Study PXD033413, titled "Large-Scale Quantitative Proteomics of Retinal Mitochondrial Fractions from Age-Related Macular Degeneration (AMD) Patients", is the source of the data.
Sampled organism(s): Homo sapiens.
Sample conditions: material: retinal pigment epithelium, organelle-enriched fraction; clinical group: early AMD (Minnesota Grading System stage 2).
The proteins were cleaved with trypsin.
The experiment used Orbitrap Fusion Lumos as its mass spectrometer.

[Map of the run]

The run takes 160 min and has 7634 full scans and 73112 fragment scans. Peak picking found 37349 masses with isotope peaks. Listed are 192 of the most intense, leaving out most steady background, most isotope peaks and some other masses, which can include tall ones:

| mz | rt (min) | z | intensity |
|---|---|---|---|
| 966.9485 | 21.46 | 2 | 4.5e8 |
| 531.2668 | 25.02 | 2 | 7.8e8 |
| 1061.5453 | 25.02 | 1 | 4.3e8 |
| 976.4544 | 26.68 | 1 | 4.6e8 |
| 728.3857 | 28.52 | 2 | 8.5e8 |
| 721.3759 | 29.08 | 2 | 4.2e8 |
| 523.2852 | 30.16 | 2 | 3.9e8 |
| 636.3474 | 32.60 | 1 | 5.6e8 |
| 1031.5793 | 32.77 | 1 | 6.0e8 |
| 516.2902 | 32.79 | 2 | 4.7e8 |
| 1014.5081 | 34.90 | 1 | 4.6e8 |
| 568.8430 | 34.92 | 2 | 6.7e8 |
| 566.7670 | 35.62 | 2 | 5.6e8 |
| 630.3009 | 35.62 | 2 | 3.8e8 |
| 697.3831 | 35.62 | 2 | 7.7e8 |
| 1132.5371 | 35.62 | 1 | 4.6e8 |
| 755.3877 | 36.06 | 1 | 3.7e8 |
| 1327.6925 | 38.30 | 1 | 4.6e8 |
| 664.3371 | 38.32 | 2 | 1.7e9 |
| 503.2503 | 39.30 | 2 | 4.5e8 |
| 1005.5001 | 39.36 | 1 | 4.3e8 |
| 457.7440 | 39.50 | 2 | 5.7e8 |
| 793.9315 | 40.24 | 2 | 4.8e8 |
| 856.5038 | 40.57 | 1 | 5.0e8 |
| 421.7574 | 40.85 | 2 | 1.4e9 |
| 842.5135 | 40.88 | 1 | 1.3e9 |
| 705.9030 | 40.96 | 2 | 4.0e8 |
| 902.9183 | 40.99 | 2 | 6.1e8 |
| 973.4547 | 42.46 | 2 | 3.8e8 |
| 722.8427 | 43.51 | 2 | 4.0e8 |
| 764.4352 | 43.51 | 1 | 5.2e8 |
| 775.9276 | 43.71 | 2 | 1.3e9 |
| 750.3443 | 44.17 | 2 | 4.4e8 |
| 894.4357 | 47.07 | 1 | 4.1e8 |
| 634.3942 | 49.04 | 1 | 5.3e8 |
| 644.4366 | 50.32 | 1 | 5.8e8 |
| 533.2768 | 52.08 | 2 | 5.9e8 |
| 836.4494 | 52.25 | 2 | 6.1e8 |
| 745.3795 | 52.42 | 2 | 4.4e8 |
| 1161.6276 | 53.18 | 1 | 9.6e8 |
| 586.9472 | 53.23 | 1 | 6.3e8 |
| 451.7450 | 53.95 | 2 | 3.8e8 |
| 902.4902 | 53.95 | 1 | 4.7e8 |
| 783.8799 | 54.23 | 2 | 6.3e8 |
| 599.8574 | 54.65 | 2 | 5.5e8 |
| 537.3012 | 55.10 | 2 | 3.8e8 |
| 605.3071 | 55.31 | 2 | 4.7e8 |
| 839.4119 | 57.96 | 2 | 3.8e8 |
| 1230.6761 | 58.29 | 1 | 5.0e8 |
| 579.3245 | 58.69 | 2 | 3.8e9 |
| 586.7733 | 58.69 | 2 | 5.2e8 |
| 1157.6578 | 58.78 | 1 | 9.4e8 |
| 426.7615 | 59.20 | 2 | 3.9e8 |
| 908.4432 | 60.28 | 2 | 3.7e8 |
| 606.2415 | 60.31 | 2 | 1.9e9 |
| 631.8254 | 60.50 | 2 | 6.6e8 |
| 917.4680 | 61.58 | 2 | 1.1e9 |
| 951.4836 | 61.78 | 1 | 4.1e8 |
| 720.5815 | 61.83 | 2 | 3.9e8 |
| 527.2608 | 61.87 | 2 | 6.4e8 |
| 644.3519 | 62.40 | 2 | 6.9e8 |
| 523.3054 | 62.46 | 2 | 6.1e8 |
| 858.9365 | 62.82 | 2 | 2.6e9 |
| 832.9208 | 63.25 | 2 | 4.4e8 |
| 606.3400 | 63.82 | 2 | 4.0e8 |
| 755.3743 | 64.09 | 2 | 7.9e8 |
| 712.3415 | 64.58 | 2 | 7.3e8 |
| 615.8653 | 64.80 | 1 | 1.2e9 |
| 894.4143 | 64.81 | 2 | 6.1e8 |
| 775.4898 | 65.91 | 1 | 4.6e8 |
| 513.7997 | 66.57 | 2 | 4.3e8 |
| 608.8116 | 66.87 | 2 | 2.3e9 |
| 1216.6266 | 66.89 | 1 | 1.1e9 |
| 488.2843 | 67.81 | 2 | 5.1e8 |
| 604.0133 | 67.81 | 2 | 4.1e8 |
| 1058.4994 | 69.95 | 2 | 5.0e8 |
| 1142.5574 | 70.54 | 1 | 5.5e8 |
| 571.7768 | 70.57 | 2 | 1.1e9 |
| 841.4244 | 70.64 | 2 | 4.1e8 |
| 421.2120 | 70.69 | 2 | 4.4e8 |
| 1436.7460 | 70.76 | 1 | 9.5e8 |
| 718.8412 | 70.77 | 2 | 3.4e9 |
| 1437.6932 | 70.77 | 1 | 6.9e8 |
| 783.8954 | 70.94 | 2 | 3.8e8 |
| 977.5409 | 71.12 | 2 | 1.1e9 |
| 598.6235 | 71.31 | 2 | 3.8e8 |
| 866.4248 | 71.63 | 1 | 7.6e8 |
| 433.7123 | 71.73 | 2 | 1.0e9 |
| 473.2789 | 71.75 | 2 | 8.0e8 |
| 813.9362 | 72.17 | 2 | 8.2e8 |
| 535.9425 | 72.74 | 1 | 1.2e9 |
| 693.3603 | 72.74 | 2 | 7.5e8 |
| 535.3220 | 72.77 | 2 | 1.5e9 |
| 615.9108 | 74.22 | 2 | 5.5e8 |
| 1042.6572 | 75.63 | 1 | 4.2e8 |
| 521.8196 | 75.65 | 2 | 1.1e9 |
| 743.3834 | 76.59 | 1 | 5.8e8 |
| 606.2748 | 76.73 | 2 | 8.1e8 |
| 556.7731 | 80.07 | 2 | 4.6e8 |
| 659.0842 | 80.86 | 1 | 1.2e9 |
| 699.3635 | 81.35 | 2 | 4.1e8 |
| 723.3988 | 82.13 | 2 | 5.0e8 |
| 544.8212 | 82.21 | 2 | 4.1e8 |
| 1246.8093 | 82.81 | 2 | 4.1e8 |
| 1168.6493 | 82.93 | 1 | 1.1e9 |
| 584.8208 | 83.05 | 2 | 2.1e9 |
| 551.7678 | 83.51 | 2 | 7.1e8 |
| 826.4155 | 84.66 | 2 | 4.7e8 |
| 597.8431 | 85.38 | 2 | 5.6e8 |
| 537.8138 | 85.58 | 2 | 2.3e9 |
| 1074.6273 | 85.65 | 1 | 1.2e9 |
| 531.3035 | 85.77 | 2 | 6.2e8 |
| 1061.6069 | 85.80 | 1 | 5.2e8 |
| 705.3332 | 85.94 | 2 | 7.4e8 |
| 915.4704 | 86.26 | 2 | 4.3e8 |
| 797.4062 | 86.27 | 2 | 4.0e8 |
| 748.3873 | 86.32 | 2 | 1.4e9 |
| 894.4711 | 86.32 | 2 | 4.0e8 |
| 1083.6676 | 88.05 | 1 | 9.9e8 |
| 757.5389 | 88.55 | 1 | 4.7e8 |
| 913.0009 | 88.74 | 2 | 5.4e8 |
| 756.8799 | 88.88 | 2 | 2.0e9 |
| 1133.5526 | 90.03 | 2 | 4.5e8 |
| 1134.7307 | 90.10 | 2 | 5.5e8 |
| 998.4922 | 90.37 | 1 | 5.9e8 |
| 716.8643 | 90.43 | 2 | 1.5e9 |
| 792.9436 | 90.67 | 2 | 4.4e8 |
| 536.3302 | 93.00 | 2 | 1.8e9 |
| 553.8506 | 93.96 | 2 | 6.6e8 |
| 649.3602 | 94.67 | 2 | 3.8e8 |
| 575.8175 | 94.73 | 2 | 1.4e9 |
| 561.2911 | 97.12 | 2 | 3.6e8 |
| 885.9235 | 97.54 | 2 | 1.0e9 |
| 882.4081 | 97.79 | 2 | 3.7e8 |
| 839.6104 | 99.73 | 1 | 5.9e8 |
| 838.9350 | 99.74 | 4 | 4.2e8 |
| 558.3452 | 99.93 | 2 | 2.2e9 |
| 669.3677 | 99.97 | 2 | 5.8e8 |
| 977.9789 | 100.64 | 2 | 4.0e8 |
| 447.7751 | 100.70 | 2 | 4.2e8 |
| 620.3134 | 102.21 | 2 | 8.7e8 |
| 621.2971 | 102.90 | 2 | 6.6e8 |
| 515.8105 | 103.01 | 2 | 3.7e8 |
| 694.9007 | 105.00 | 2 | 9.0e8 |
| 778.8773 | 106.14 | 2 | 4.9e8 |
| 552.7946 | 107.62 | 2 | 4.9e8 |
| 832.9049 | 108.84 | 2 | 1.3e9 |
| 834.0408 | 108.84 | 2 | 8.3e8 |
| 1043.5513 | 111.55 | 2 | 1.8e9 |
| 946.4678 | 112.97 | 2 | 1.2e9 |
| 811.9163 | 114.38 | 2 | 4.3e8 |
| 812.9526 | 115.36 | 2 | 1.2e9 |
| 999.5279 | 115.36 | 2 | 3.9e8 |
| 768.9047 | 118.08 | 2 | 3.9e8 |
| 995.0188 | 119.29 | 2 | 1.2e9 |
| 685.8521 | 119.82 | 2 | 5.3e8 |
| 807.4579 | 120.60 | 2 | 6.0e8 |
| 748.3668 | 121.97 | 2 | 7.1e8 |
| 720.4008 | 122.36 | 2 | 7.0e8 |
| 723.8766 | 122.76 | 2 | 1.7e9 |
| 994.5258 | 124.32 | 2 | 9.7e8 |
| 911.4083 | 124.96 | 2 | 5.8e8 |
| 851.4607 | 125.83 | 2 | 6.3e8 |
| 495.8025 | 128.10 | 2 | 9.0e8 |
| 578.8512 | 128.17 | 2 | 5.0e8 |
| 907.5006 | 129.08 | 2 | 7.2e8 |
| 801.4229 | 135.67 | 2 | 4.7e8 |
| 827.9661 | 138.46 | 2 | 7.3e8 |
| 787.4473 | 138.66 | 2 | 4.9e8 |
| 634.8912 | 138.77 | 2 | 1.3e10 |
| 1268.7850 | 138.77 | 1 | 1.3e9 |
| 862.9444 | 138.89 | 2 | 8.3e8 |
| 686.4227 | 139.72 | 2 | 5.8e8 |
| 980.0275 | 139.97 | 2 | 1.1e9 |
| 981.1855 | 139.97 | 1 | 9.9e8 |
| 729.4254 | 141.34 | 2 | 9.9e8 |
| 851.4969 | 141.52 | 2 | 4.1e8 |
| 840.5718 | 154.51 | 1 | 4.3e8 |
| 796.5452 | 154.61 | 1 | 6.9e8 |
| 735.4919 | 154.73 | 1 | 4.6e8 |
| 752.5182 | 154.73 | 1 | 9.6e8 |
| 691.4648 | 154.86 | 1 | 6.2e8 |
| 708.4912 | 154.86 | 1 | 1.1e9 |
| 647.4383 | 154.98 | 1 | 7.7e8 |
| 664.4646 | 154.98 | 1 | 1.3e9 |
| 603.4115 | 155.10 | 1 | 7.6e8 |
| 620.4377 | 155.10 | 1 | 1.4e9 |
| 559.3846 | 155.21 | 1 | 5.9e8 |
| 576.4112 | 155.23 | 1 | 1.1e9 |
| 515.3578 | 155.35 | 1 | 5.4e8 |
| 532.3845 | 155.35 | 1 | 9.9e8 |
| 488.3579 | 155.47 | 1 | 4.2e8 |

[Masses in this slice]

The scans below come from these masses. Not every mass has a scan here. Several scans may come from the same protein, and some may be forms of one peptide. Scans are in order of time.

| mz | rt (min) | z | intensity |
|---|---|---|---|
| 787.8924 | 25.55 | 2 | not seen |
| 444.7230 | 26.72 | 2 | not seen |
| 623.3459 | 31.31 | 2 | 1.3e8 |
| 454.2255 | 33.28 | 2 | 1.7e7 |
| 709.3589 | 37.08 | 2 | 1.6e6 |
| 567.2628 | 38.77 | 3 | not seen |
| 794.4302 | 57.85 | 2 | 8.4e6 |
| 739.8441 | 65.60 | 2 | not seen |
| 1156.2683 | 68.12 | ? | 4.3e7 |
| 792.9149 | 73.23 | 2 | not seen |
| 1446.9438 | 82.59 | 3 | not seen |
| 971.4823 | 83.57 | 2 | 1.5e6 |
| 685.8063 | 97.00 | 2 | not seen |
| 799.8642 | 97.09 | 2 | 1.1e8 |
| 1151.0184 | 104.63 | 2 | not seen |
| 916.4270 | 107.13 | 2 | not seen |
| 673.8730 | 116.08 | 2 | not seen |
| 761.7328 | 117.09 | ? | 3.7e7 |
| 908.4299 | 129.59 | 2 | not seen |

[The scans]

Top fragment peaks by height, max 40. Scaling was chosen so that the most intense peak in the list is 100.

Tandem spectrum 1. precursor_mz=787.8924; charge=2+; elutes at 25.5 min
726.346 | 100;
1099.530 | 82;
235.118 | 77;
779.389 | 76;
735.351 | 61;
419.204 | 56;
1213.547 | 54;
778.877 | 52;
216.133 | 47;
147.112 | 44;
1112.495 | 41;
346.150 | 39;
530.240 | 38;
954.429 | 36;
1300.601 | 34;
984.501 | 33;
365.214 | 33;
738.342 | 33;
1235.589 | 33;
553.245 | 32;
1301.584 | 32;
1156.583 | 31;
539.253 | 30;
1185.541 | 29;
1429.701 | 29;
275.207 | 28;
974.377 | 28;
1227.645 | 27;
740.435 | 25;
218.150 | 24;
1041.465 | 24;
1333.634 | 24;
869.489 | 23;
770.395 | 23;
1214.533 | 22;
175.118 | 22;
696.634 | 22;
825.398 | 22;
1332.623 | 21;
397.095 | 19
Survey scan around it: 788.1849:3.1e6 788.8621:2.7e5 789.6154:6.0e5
Peptide: RFDGYVSESATSKK (confidence 99%)
Ion assignments: {"147.112": "y1", "275.207": "y2", "419.204": "b3", "778.877": "precursor-H2O++", "779.389": "precursor-NH3++", "825.398": "b7", "954.429": "b8", "1041.465": "b9", "1112.495": "b10", "1156.583": "y11", "1213.547": "b11"}

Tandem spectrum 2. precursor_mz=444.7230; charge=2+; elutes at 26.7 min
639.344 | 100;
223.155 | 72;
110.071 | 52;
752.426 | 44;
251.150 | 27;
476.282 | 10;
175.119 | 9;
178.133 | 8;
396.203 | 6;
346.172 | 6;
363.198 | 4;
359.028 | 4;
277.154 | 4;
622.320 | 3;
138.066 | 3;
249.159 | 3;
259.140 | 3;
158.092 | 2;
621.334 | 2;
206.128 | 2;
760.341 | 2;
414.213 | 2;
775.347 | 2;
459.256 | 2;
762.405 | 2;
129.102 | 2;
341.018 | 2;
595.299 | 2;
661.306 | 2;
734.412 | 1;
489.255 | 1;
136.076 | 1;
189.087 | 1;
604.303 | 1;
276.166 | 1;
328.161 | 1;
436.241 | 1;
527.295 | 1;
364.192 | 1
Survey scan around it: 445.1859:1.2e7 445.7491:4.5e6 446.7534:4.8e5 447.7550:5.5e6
Peptide: KGFMYSR (confidence 90%)
Ion assignments: {"136.076": "imm Y", "158.092": "y1-NH3", "175.119": "y1", "760.341": "y6"}
Probably co-isolated: HIYLSTR, charge 2, m/z 445.25; its peaks: b2 251.150, y2 276.166, y3 363.198, b3 414.213, y4 476.282, b4 527.295, y5 639.344, y6 752.426

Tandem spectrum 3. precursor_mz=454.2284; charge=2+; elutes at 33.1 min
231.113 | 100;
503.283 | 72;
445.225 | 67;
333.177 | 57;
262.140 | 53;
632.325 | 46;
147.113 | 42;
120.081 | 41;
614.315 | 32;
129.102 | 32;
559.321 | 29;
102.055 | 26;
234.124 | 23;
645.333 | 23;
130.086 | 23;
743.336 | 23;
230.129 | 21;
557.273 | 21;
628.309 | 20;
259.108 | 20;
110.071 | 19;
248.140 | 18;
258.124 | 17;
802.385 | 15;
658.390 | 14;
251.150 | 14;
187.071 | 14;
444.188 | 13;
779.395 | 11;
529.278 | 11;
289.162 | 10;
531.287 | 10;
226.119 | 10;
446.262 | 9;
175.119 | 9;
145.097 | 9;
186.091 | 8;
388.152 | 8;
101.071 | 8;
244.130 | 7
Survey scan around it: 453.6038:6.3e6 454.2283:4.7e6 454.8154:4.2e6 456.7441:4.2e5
Peptide: QFEGLADK (confidence 99%)
Ion assignments: {"101.071": "a1", "102.055": "imm E", "120.081": "imm F", "129.102": "y1-H2O", "130.086": "y1-NH3", "147.113": "y1", "187.071": "int EG", "244.130": "y2-H2O", "248.140": "a2", "258.124": "b2-H2O", "259.108": "b2-NH3", "262.140": "y2", "333.177": "y3", "388.152": "b3-NH3", "444.188": "b4-H2O", "445.225": "precursor-H2O++", "446.262": "y4", "503.283": "y5", "557.273": "b5-H2O", "614.315": "y6-H2O", "628.309": "b6-H2O", "632.325": "y6", "743.336": "b7-H2O", "779.395": "y7"}

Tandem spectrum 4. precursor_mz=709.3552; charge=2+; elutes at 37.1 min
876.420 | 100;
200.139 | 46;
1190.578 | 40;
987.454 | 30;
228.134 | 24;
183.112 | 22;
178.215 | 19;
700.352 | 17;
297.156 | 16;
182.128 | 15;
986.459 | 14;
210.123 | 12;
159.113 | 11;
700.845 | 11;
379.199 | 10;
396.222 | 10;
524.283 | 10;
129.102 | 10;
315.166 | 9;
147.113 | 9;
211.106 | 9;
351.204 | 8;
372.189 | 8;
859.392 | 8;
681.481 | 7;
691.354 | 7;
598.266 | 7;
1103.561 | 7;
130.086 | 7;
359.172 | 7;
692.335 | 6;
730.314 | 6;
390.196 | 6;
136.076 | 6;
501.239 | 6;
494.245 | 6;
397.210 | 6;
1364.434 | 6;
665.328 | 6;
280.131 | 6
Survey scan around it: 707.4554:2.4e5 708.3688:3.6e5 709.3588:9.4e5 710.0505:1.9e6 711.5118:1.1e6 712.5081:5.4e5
Peptide: QVSVQPNFQQDK (confidence 99%)
Ion assignments: {"129.102": "y1-H2O", "130.086": "y1-NH3", "147.113": "y1", "200.139": "a2", "210.123": "b2-H2O", "211.106": "b2-NH3", "228.134": "b2", "297.156": "b3-H2O", "315.166": "b3", "359.172": "int PNF", "372.189": "y3-H2O", "390.196": "y3", "396.222": "b4-H2O", "397.210": "b4-NH3", "524.283": "b5-H2O", "665.328": "y5", "700.352": "precursor-H2O++", "700.845": "precursor-NH3++", "730.314": "int PNFQQD", "859.392": "y7-NH3", "876.420": "y7", "986.459": "y8-H2O", "987.454": "y8-NH3", "1190.578": "y10"}

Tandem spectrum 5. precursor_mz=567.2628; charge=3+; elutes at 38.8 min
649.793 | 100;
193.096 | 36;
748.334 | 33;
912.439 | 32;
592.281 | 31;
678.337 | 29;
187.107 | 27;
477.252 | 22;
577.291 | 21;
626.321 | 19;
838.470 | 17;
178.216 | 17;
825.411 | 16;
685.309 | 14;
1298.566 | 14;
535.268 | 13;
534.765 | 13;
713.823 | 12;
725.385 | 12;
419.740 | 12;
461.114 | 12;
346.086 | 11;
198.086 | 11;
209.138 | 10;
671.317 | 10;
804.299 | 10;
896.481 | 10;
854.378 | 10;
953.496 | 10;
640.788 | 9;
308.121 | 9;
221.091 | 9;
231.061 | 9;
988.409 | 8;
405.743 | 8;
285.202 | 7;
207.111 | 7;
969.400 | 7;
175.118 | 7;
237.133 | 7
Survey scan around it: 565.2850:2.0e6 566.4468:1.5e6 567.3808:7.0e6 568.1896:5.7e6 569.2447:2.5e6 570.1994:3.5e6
Peptide: RKPEDVLDDDDAGSAP (confidence 99%)
Ion assignments: {"187.107": "y2", "231.061": "int DD", "285.202": "b2", "346.086": "int DDD", "419.740": "b7++", "461.114": "int DDDD", "477.252": "b8++", "534.765": "b9++", "535.268": "b9++ M+1", "592.281": "b10++", "626.321": "b5", "640.788": "b11-H2O++", "649.793": "b11++", "685.309": "b12++", "713.823": "b13++", "725.385": "b6", "748.334": "b14-H2O++", "838.470": "b7", "953.496": "b8", "1298.566": "b11"}

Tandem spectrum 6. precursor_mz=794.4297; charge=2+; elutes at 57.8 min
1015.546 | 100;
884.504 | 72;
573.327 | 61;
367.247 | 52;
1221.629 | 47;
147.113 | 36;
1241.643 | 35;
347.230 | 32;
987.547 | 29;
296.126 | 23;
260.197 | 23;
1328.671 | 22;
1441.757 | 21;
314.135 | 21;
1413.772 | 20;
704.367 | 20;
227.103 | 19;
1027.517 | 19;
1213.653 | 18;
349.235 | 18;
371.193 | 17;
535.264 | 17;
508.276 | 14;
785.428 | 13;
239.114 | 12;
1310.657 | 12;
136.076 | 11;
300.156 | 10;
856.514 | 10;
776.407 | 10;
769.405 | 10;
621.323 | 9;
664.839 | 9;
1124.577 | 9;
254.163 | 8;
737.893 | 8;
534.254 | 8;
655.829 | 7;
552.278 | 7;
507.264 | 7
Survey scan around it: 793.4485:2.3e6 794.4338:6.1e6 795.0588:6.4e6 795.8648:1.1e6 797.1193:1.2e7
Peptide: LPRPPPPEMPESLK (confidence 99%)
Ion assignments: {"147.113": "y1", "227.103": "int PE", "254.163": "int PR", "260.197": "y2", "296.126": "int PES-H2O", "314.135": "int PES", "347.230": "y3", "349.235": "b3-H2O", "367.247": "b3", "508.276": "b9++", "573.327": "y5", "621.323": "b11++", "655.829": "b12-H2O++", "664.839": "b12++", "704.367": "y6", "737.893": "y13++", "785.428": "precursor-H2O++", "884.504": "b8", "987.547": "a9", "1015.546": "b9", "1027.517": "y9", "1124.577": "y10", "1221.629": "y11", "1241.643": "b11", "1310.657": "b12-H2O", "1328.671": "b12", "1441.757": "b13"}

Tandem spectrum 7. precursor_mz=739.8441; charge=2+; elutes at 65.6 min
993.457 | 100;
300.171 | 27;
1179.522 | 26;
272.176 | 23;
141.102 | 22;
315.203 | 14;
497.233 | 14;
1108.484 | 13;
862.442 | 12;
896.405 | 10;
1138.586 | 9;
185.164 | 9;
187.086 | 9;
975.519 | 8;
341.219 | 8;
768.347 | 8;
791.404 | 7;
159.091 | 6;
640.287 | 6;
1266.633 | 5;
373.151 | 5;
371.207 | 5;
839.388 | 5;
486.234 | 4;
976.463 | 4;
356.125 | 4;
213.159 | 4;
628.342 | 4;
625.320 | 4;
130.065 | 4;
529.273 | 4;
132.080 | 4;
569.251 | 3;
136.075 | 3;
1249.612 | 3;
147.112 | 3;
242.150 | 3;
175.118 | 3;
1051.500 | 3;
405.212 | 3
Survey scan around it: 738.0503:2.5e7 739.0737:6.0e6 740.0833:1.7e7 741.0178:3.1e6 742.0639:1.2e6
Peptide: LWADPGAQAC[Carbamidomethyl]FSR (confidence 99%)
Ion assignments: {"159.091": "imm W", "175.118": "y1", "272.176": "a2", "300.171": "b2", "371.207": "b3", "373.151": "int WAD", "486.234": "b4", "497.233": "y9++", "569.251": "y4", "640.287": "y5", "768.347": "y6", "839.388": "y7", "896.405": "y8", "993.457": "y9", "1108.484": "y10", "1179.522": "y11"}
Probably co-isolated: VIQYLAYVASSHK, charge 2, m/z 739.90; its peaks: y1 147.112, b2 213.159, b3 341.219, y5 529.273, y6 628.342, y7 791.404, y8 862.442, y10 1138.586

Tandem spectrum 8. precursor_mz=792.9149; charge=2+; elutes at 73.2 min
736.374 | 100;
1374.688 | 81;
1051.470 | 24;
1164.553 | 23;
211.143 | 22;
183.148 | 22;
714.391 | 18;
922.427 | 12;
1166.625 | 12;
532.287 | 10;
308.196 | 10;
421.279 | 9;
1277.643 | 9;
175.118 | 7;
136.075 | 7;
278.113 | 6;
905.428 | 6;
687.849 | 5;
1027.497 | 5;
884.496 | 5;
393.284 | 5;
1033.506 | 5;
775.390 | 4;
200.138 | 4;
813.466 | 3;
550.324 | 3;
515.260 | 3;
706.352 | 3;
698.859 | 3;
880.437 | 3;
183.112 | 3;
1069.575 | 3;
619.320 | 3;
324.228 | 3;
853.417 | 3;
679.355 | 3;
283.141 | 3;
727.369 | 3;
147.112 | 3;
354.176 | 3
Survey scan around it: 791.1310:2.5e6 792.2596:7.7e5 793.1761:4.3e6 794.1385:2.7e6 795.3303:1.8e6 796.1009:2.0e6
Peptide: IPPIIEESSSPPYR (confidence 99%)
Ion assignments: {"136.075": "imm Y", "175.118": "y1", "183.148": "a2", "211.143": "b2", "308.196": "b3", "324.228": "int PII", "393.284": "a4", "421.279": "b4", "515.260": "y4-NH3", "532.287": "y4", "550.324": "int PPIIE", "619.320": "y5", "687.849": "y12++", "706.352": "y6", "727.369": "y13-H2O++", "736.374": "y13++", "922.427": "y8", "1051.470": "y9", "1164.553": "y10", "1277.643": "y11", "1374.688": "y12"}

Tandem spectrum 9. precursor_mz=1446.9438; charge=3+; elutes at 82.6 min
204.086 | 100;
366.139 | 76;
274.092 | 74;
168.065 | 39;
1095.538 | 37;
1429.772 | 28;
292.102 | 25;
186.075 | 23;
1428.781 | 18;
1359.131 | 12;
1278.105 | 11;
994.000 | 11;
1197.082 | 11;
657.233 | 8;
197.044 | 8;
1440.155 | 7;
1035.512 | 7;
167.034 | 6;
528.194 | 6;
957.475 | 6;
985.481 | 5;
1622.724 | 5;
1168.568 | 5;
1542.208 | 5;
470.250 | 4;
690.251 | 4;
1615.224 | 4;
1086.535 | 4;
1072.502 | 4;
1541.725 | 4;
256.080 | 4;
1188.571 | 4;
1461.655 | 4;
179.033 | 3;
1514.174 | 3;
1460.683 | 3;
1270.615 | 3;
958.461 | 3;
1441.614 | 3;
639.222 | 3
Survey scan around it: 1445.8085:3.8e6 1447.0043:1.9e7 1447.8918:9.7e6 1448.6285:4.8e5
Peptide: ILLTC[Carbamidomethyl]SLNDSATEVTGHR with an N-glycan of about 2352 Da, composition not settled (confidence 90%)
Ion assignments: {"168.065": "HexNAc-2H2O oxonium", "186.075": "HexNAc-H2O oxonium", "204.086": "HexNAc oxonium", "274.092": "NeuAc-H2O oxonium", "292.102": "NeuAc oxonium", "366.139": "HexHexNAc oxonium", "470.250": "y4", "528.194": "Hex2HexNAc oxonium", "657.233": "HexHexNAcNeuAc oxonium", "957.475": "y9", "994.000": "Y0++", "1072.502": "y10", "1095.538": "Y1++", "1168.568": "Y1+Fuc++", "1188.571": "b11", "1197.082": "Y2++", "1278.105": "Y3++", "1359.131": "Y4++", "1440.155": "Y5++"}

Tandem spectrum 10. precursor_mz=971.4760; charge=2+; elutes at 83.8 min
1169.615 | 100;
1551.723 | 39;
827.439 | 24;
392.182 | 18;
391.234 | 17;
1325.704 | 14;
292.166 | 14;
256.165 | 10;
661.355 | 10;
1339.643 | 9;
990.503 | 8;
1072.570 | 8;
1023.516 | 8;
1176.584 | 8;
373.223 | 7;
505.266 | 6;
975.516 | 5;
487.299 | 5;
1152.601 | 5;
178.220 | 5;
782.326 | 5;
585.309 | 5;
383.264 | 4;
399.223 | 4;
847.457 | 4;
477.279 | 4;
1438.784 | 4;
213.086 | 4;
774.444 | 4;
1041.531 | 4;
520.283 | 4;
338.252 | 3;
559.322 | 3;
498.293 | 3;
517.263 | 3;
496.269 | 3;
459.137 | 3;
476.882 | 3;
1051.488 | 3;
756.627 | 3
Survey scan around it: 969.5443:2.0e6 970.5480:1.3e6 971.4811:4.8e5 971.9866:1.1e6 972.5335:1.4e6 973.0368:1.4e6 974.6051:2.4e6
Peptide: YKVPDYWYPQDLQAR (confidence 99%)
Ion assignments: {"292.166": "b2", "373.223": "b3-H2O", "391.234": "b3", "487.299": "y4", "585.309": "b5-H2O", "827.439": "y7", "990.503": "y8", "1176.584": "y9", "1339.643": "y10", "1551.723": "y12"}
Probably co-isolated: LYDILGVPPGASENELKK, charge 2, m/z 972.03; its peaks: b3 392.182, b4 505.266, b7 774.444, y7 847.457, y9 975.516, y10 1072.570, y11 1169.615, y13 1325.704, y14 1438.784

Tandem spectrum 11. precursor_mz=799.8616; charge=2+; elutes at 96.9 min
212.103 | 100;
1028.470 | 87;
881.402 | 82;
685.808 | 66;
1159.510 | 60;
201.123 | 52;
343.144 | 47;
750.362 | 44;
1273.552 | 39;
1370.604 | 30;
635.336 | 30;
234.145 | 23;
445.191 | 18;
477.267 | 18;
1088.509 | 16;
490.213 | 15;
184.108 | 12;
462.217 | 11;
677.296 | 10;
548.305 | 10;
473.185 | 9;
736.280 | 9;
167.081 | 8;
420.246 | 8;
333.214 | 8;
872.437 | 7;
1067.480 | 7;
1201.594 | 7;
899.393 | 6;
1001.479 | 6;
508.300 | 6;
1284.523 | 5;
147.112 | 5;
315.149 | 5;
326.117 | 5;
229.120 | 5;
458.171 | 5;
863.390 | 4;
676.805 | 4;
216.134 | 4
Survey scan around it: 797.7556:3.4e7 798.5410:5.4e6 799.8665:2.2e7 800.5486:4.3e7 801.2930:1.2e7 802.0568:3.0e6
Peptide: DIPNMFMDSAGSVSK (confidence 99%)
Ion assignments: {"147.112": "y1", "184.108": "int PN-CO", "201.123": "a2", "212.103": "int PN", "216.134": "y2-H2O", "229.120": "b2", "234.145": "y2", "333.214": "y3", "343.144": "int PNM", "420.246": "y4", "477.267": "y5", "490.213": "int PNMF", "548.305": "y6", "635.336": "y7", "676.805": "y13-H2O++", "677.296": "y13-NH3++", "685.808": "y13++", "736.280": "int PNMFMD", "750.362": "y8", "863.390": "y9-H2O", "881.402": "y9", "1028.470": "y10", "1159.510": "y11", "1273.552": "y12", "1370.604": "y13"}
Probably co-isolated: TPEQC[Carbamidomethyl]PSVVSLLSESYNPHVR, charge 3, m/z 800.39; its peaks: y4 508.300, y7 872.437, b8 899.393, y8 1001.479, y9 1088.509, y10 1201.594

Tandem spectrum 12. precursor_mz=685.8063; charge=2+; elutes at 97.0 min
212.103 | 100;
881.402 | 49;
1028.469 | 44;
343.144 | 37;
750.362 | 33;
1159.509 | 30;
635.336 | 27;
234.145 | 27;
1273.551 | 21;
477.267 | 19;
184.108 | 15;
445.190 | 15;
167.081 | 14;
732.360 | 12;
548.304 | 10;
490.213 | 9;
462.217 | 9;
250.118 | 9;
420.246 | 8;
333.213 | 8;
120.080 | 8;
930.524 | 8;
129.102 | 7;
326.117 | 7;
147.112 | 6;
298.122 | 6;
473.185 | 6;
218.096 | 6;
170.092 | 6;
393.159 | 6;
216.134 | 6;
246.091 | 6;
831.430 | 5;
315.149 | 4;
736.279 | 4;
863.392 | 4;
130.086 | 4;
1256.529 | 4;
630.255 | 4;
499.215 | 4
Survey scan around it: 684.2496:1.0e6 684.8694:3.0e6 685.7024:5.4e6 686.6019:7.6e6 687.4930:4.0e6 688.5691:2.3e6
Compared with scan 11, this peptide measures about 228.11 Da lighter. The peaks in common include scan 11's y5, y6, y7, y8, y9, y10, y11 and y12.
Peptide: PNMFMDSAGSVSK (confidence 99%)
Ion assignments: {"120.080": "imm F", "129.102": "y1-H2O", "130.086": "y1-NH3", "147.112": "y1", "184.108": "a2", "212.103": "b2", "216.134": "y2-H2O", "218.096": "int NM-CO", "234.145": "y2", "246.091": "int NM", "315.149": "a3", "326.117": "b3-NH3", "333.213": "y3", "343.144": "b3", "393.159": "int NMF", "420.246": "y4", "462.217": "a4", "473.185": "b4-NH3", "477.267": "y5", "490.213": "b4", "548.304": "y6", "635.336": "y7", "736.279": "b6", "750.362": "y8", "863.392": "y9-H2O", "881.402": "y9", "1028.469": "y10", "1159.509": "y11", "1256.529": "y12-NH3", "1273.551": "y12"}

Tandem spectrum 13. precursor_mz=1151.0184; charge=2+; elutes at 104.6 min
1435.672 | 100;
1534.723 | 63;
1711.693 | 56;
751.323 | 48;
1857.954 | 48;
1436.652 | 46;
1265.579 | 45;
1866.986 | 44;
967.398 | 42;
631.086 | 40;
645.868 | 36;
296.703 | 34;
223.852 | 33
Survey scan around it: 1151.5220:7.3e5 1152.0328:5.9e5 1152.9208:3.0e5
Peptide: AFNSSMEVGIQVASEDLC[Carbamidomethyl]SEK (confidence 90%)
Ion assignments: {"751.323": "y6", "967.398": "y8", "1265.579": "y11", "1435.672": "y13", "1534.723": "y14"}

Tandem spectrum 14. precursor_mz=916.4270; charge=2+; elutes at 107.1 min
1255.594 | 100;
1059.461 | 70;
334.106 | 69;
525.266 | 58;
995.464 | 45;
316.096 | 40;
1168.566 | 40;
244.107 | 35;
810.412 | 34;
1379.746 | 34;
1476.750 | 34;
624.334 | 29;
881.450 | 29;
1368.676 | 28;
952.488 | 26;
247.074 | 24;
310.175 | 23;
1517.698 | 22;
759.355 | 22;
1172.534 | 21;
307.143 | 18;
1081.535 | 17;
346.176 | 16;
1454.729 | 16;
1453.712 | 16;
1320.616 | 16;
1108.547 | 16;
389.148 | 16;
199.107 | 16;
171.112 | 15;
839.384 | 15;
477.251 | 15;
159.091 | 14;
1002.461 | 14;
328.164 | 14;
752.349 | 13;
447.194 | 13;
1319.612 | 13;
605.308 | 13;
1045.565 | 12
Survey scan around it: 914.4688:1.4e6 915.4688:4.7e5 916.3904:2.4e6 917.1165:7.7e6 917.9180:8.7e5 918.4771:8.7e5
Peptide: GWAPTFLGYSM[Oxidation]QGLC[Carbamidomethyl]K (confidence 99%)
Ion assignments: {"159.091": "imm W", "244.107": "b2", "307.143": "y2", "328.164": "int PTF-H2O", "346.176": "int PTF", "477.251": "y4", "605.308": "y5", "752.349": "y6", "759.355": "y13++", "839.384": "y7", "995.464": "y9-CH4SO", "1059.461": "y9", "1108.547": "y10-CH4SO", "1172.534": "y10", "1319.612": "y11", "1320.616": "y11 M+1", "1453.712": "y13-CH4SO", "1517.698": "y13"}
Probably co-isolated: MDSMLSSEAAWVSQYK, charge 2, m/z 916.91; its peaks: b2 247.074, y2 310.175, b3 334.106, y4 525.266, y5 624.334, y6 810.412, y7 881.450, y8 952.488, y9 1081.535, y10 1168.566, y11 1255.594, y12 1368.676

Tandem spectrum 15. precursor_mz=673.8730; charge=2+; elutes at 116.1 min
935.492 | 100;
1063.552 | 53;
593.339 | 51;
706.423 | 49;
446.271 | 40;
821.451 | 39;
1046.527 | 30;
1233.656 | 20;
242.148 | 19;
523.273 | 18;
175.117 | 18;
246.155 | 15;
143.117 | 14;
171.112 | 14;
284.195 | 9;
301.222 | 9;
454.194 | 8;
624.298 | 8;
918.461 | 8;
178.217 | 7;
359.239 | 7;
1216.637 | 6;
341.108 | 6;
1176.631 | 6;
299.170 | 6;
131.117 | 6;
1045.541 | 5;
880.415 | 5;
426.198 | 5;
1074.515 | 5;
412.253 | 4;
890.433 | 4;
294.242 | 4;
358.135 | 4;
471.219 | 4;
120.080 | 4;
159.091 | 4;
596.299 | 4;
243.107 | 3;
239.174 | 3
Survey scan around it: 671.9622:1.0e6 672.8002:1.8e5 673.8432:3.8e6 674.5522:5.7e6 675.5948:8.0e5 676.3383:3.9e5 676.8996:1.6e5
Peptide: LGLQNDLFSLAR (confidence 99%)
Ion assignments: {"120.080": "imm F", "143.117": "a2", "171.112": "b2", "175.117": "y1", "242.148": "int LQ", "243.107": "int QN", "246.155": "y2", "284.195": "b3", "299.170": "int GLQ", "358.135": "int QND", "359.239": "y3", "412.253": "b4", "446.271": "y4", "471.219": "int LQND", "523.273": "y9-H2O++", "593.339": "y5", "624.298": "b6-NH3", "706.423": "y6", "821.451": "y7", "918.461": "y8-NH3", "935.492": "y8", "1045.541": "y9-H2O", "1046.527": "y9-NH3", "1063.552": "y9", "1176.631": "y10", "1216.637": "y11-NH3", "1233.656": "y11"}

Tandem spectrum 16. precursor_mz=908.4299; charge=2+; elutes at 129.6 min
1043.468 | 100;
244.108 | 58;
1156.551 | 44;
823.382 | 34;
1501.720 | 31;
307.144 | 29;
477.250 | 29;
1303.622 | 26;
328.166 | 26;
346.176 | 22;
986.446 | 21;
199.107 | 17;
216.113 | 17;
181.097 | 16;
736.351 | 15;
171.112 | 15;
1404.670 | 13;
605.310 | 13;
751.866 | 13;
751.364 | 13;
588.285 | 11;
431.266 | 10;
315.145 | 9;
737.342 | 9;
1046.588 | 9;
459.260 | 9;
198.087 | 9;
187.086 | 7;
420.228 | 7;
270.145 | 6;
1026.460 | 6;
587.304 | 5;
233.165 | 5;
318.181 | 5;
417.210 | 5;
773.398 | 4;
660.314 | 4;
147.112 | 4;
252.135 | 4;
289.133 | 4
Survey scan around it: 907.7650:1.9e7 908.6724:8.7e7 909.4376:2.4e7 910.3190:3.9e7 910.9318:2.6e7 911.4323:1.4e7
Compared with scan 14, this peptide measures about 15.99 Da lighter. The peaks in common include that scan's b2, y2, y4 and y5. Moved by the same mass: scan 14's y6 to 736.351, y7 to 823.382, y9 to 1043.468, y10 to 1156.551, y11 to 1303.622.
Peptide: GWAPTFLGYSMQGLC[Carbamidomethyl]K (confidence 99%)
Ion assignments: {"147.112": "y1", "171.112": "int LG", "181.097": "int PT-H2O", "199.107": "int PT", "216.113": "a2", "244.108": "b2", "252.135": "int APT-H2O", "270.145": "int APT", "289.133": "y2-H2O", "307.144": "y2", "315.145": "b3", "318.181": "int FLG", "328.166": "int PTF-H2O", "346.176": "int PTF", "420.228": "y3", "459.260": "int PTFL", "477.250": "y4", "588.285": "y5-NH3", "605.310": "y5", "660.314": "b6", "736.351": "y6", "751.364": "y13++", "751.866": "y13++ M+1", "773.398": "b7", "823.382": "y7", "986.446": "y8", "1043.468": "y9", "1156.551": "y10", "1303.622": "y11", "1404.670": "y12", "1501.720": "y13"}

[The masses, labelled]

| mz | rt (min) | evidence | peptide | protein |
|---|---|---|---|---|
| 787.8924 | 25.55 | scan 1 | RFDGYVSESATSKK | SLC27A1 |
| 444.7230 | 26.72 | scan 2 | KGFMYSR | SLC39A6 |
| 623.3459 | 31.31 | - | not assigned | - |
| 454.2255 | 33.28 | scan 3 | QFEGLADK | ERLIN2 |
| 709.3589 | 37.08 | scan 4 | QVSVQPNFQQDK | PTGDS |
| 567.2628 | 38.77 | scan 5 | RKPEDVLDDDDAGSAP | BSG |
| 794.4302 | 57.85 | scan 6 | LPRPPPPEMPESLK | SLC25A3 (or a close relative) |
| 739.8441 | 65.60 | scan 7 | LWADPGAQAC[Carbamidomethyl]FSR | GNAZ |
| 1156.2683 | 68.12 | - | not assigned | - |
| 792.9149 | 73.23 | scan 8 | IPPIIEESSSPPYR | CNKSR3 |
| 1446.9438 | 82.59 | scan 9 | ILLTC[Carbamidomethyl]SLNDSATEVTGHR plus an N-glycan near 2352 Da; its composition is open | BSG |
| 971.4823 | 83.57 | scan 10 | YKVPDYWYPQDLQAR | GSTT1 |
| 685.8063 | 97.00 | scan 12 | PNMFMDSAGSVSK | ERLIN2 |
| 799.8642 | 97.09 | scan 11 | DIPNMFMDSAGSVSK | ERLIN2 |
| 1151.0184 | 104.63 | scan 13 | AFNSSMEVGIQVASEDLC[Carbamidomethyl]SEK | ACOT11 |
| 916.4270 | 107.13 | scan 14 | GWAPTFLGYSM[Oxidation]QGLC[Carbamidomethyl]K | SLC25A3 (or a close relative) |
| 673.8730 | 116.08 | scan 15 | LGLQNDLFSLAR | NPEPPS |
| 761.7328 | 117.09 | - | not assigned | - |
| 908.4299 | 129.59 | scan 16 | GWAPTFLGYSMQGLC[Carbamidomethyl]K | SLC25A3 (or a close relative) |

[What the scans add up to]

- Scans 3, 11 and 12: 3 peptides of Erlin-2 (ERLIN2, O94905). These scans cover residues 300-322 of its 339 residues.
- Scans 5 and 9: 2 peptides of Basigin (BSG, P35613). These scans cover residues 153-170 and 349-364 of its 385 residues.
- Scans 6, 14 and 16: 2 peptides of Isoform B of Solute carrier family 25 member 3 (SLC25A3, Q00325-2). These scans cover residues 121-136 and 341-354 of its 361 residues. Each could also come from a close relative.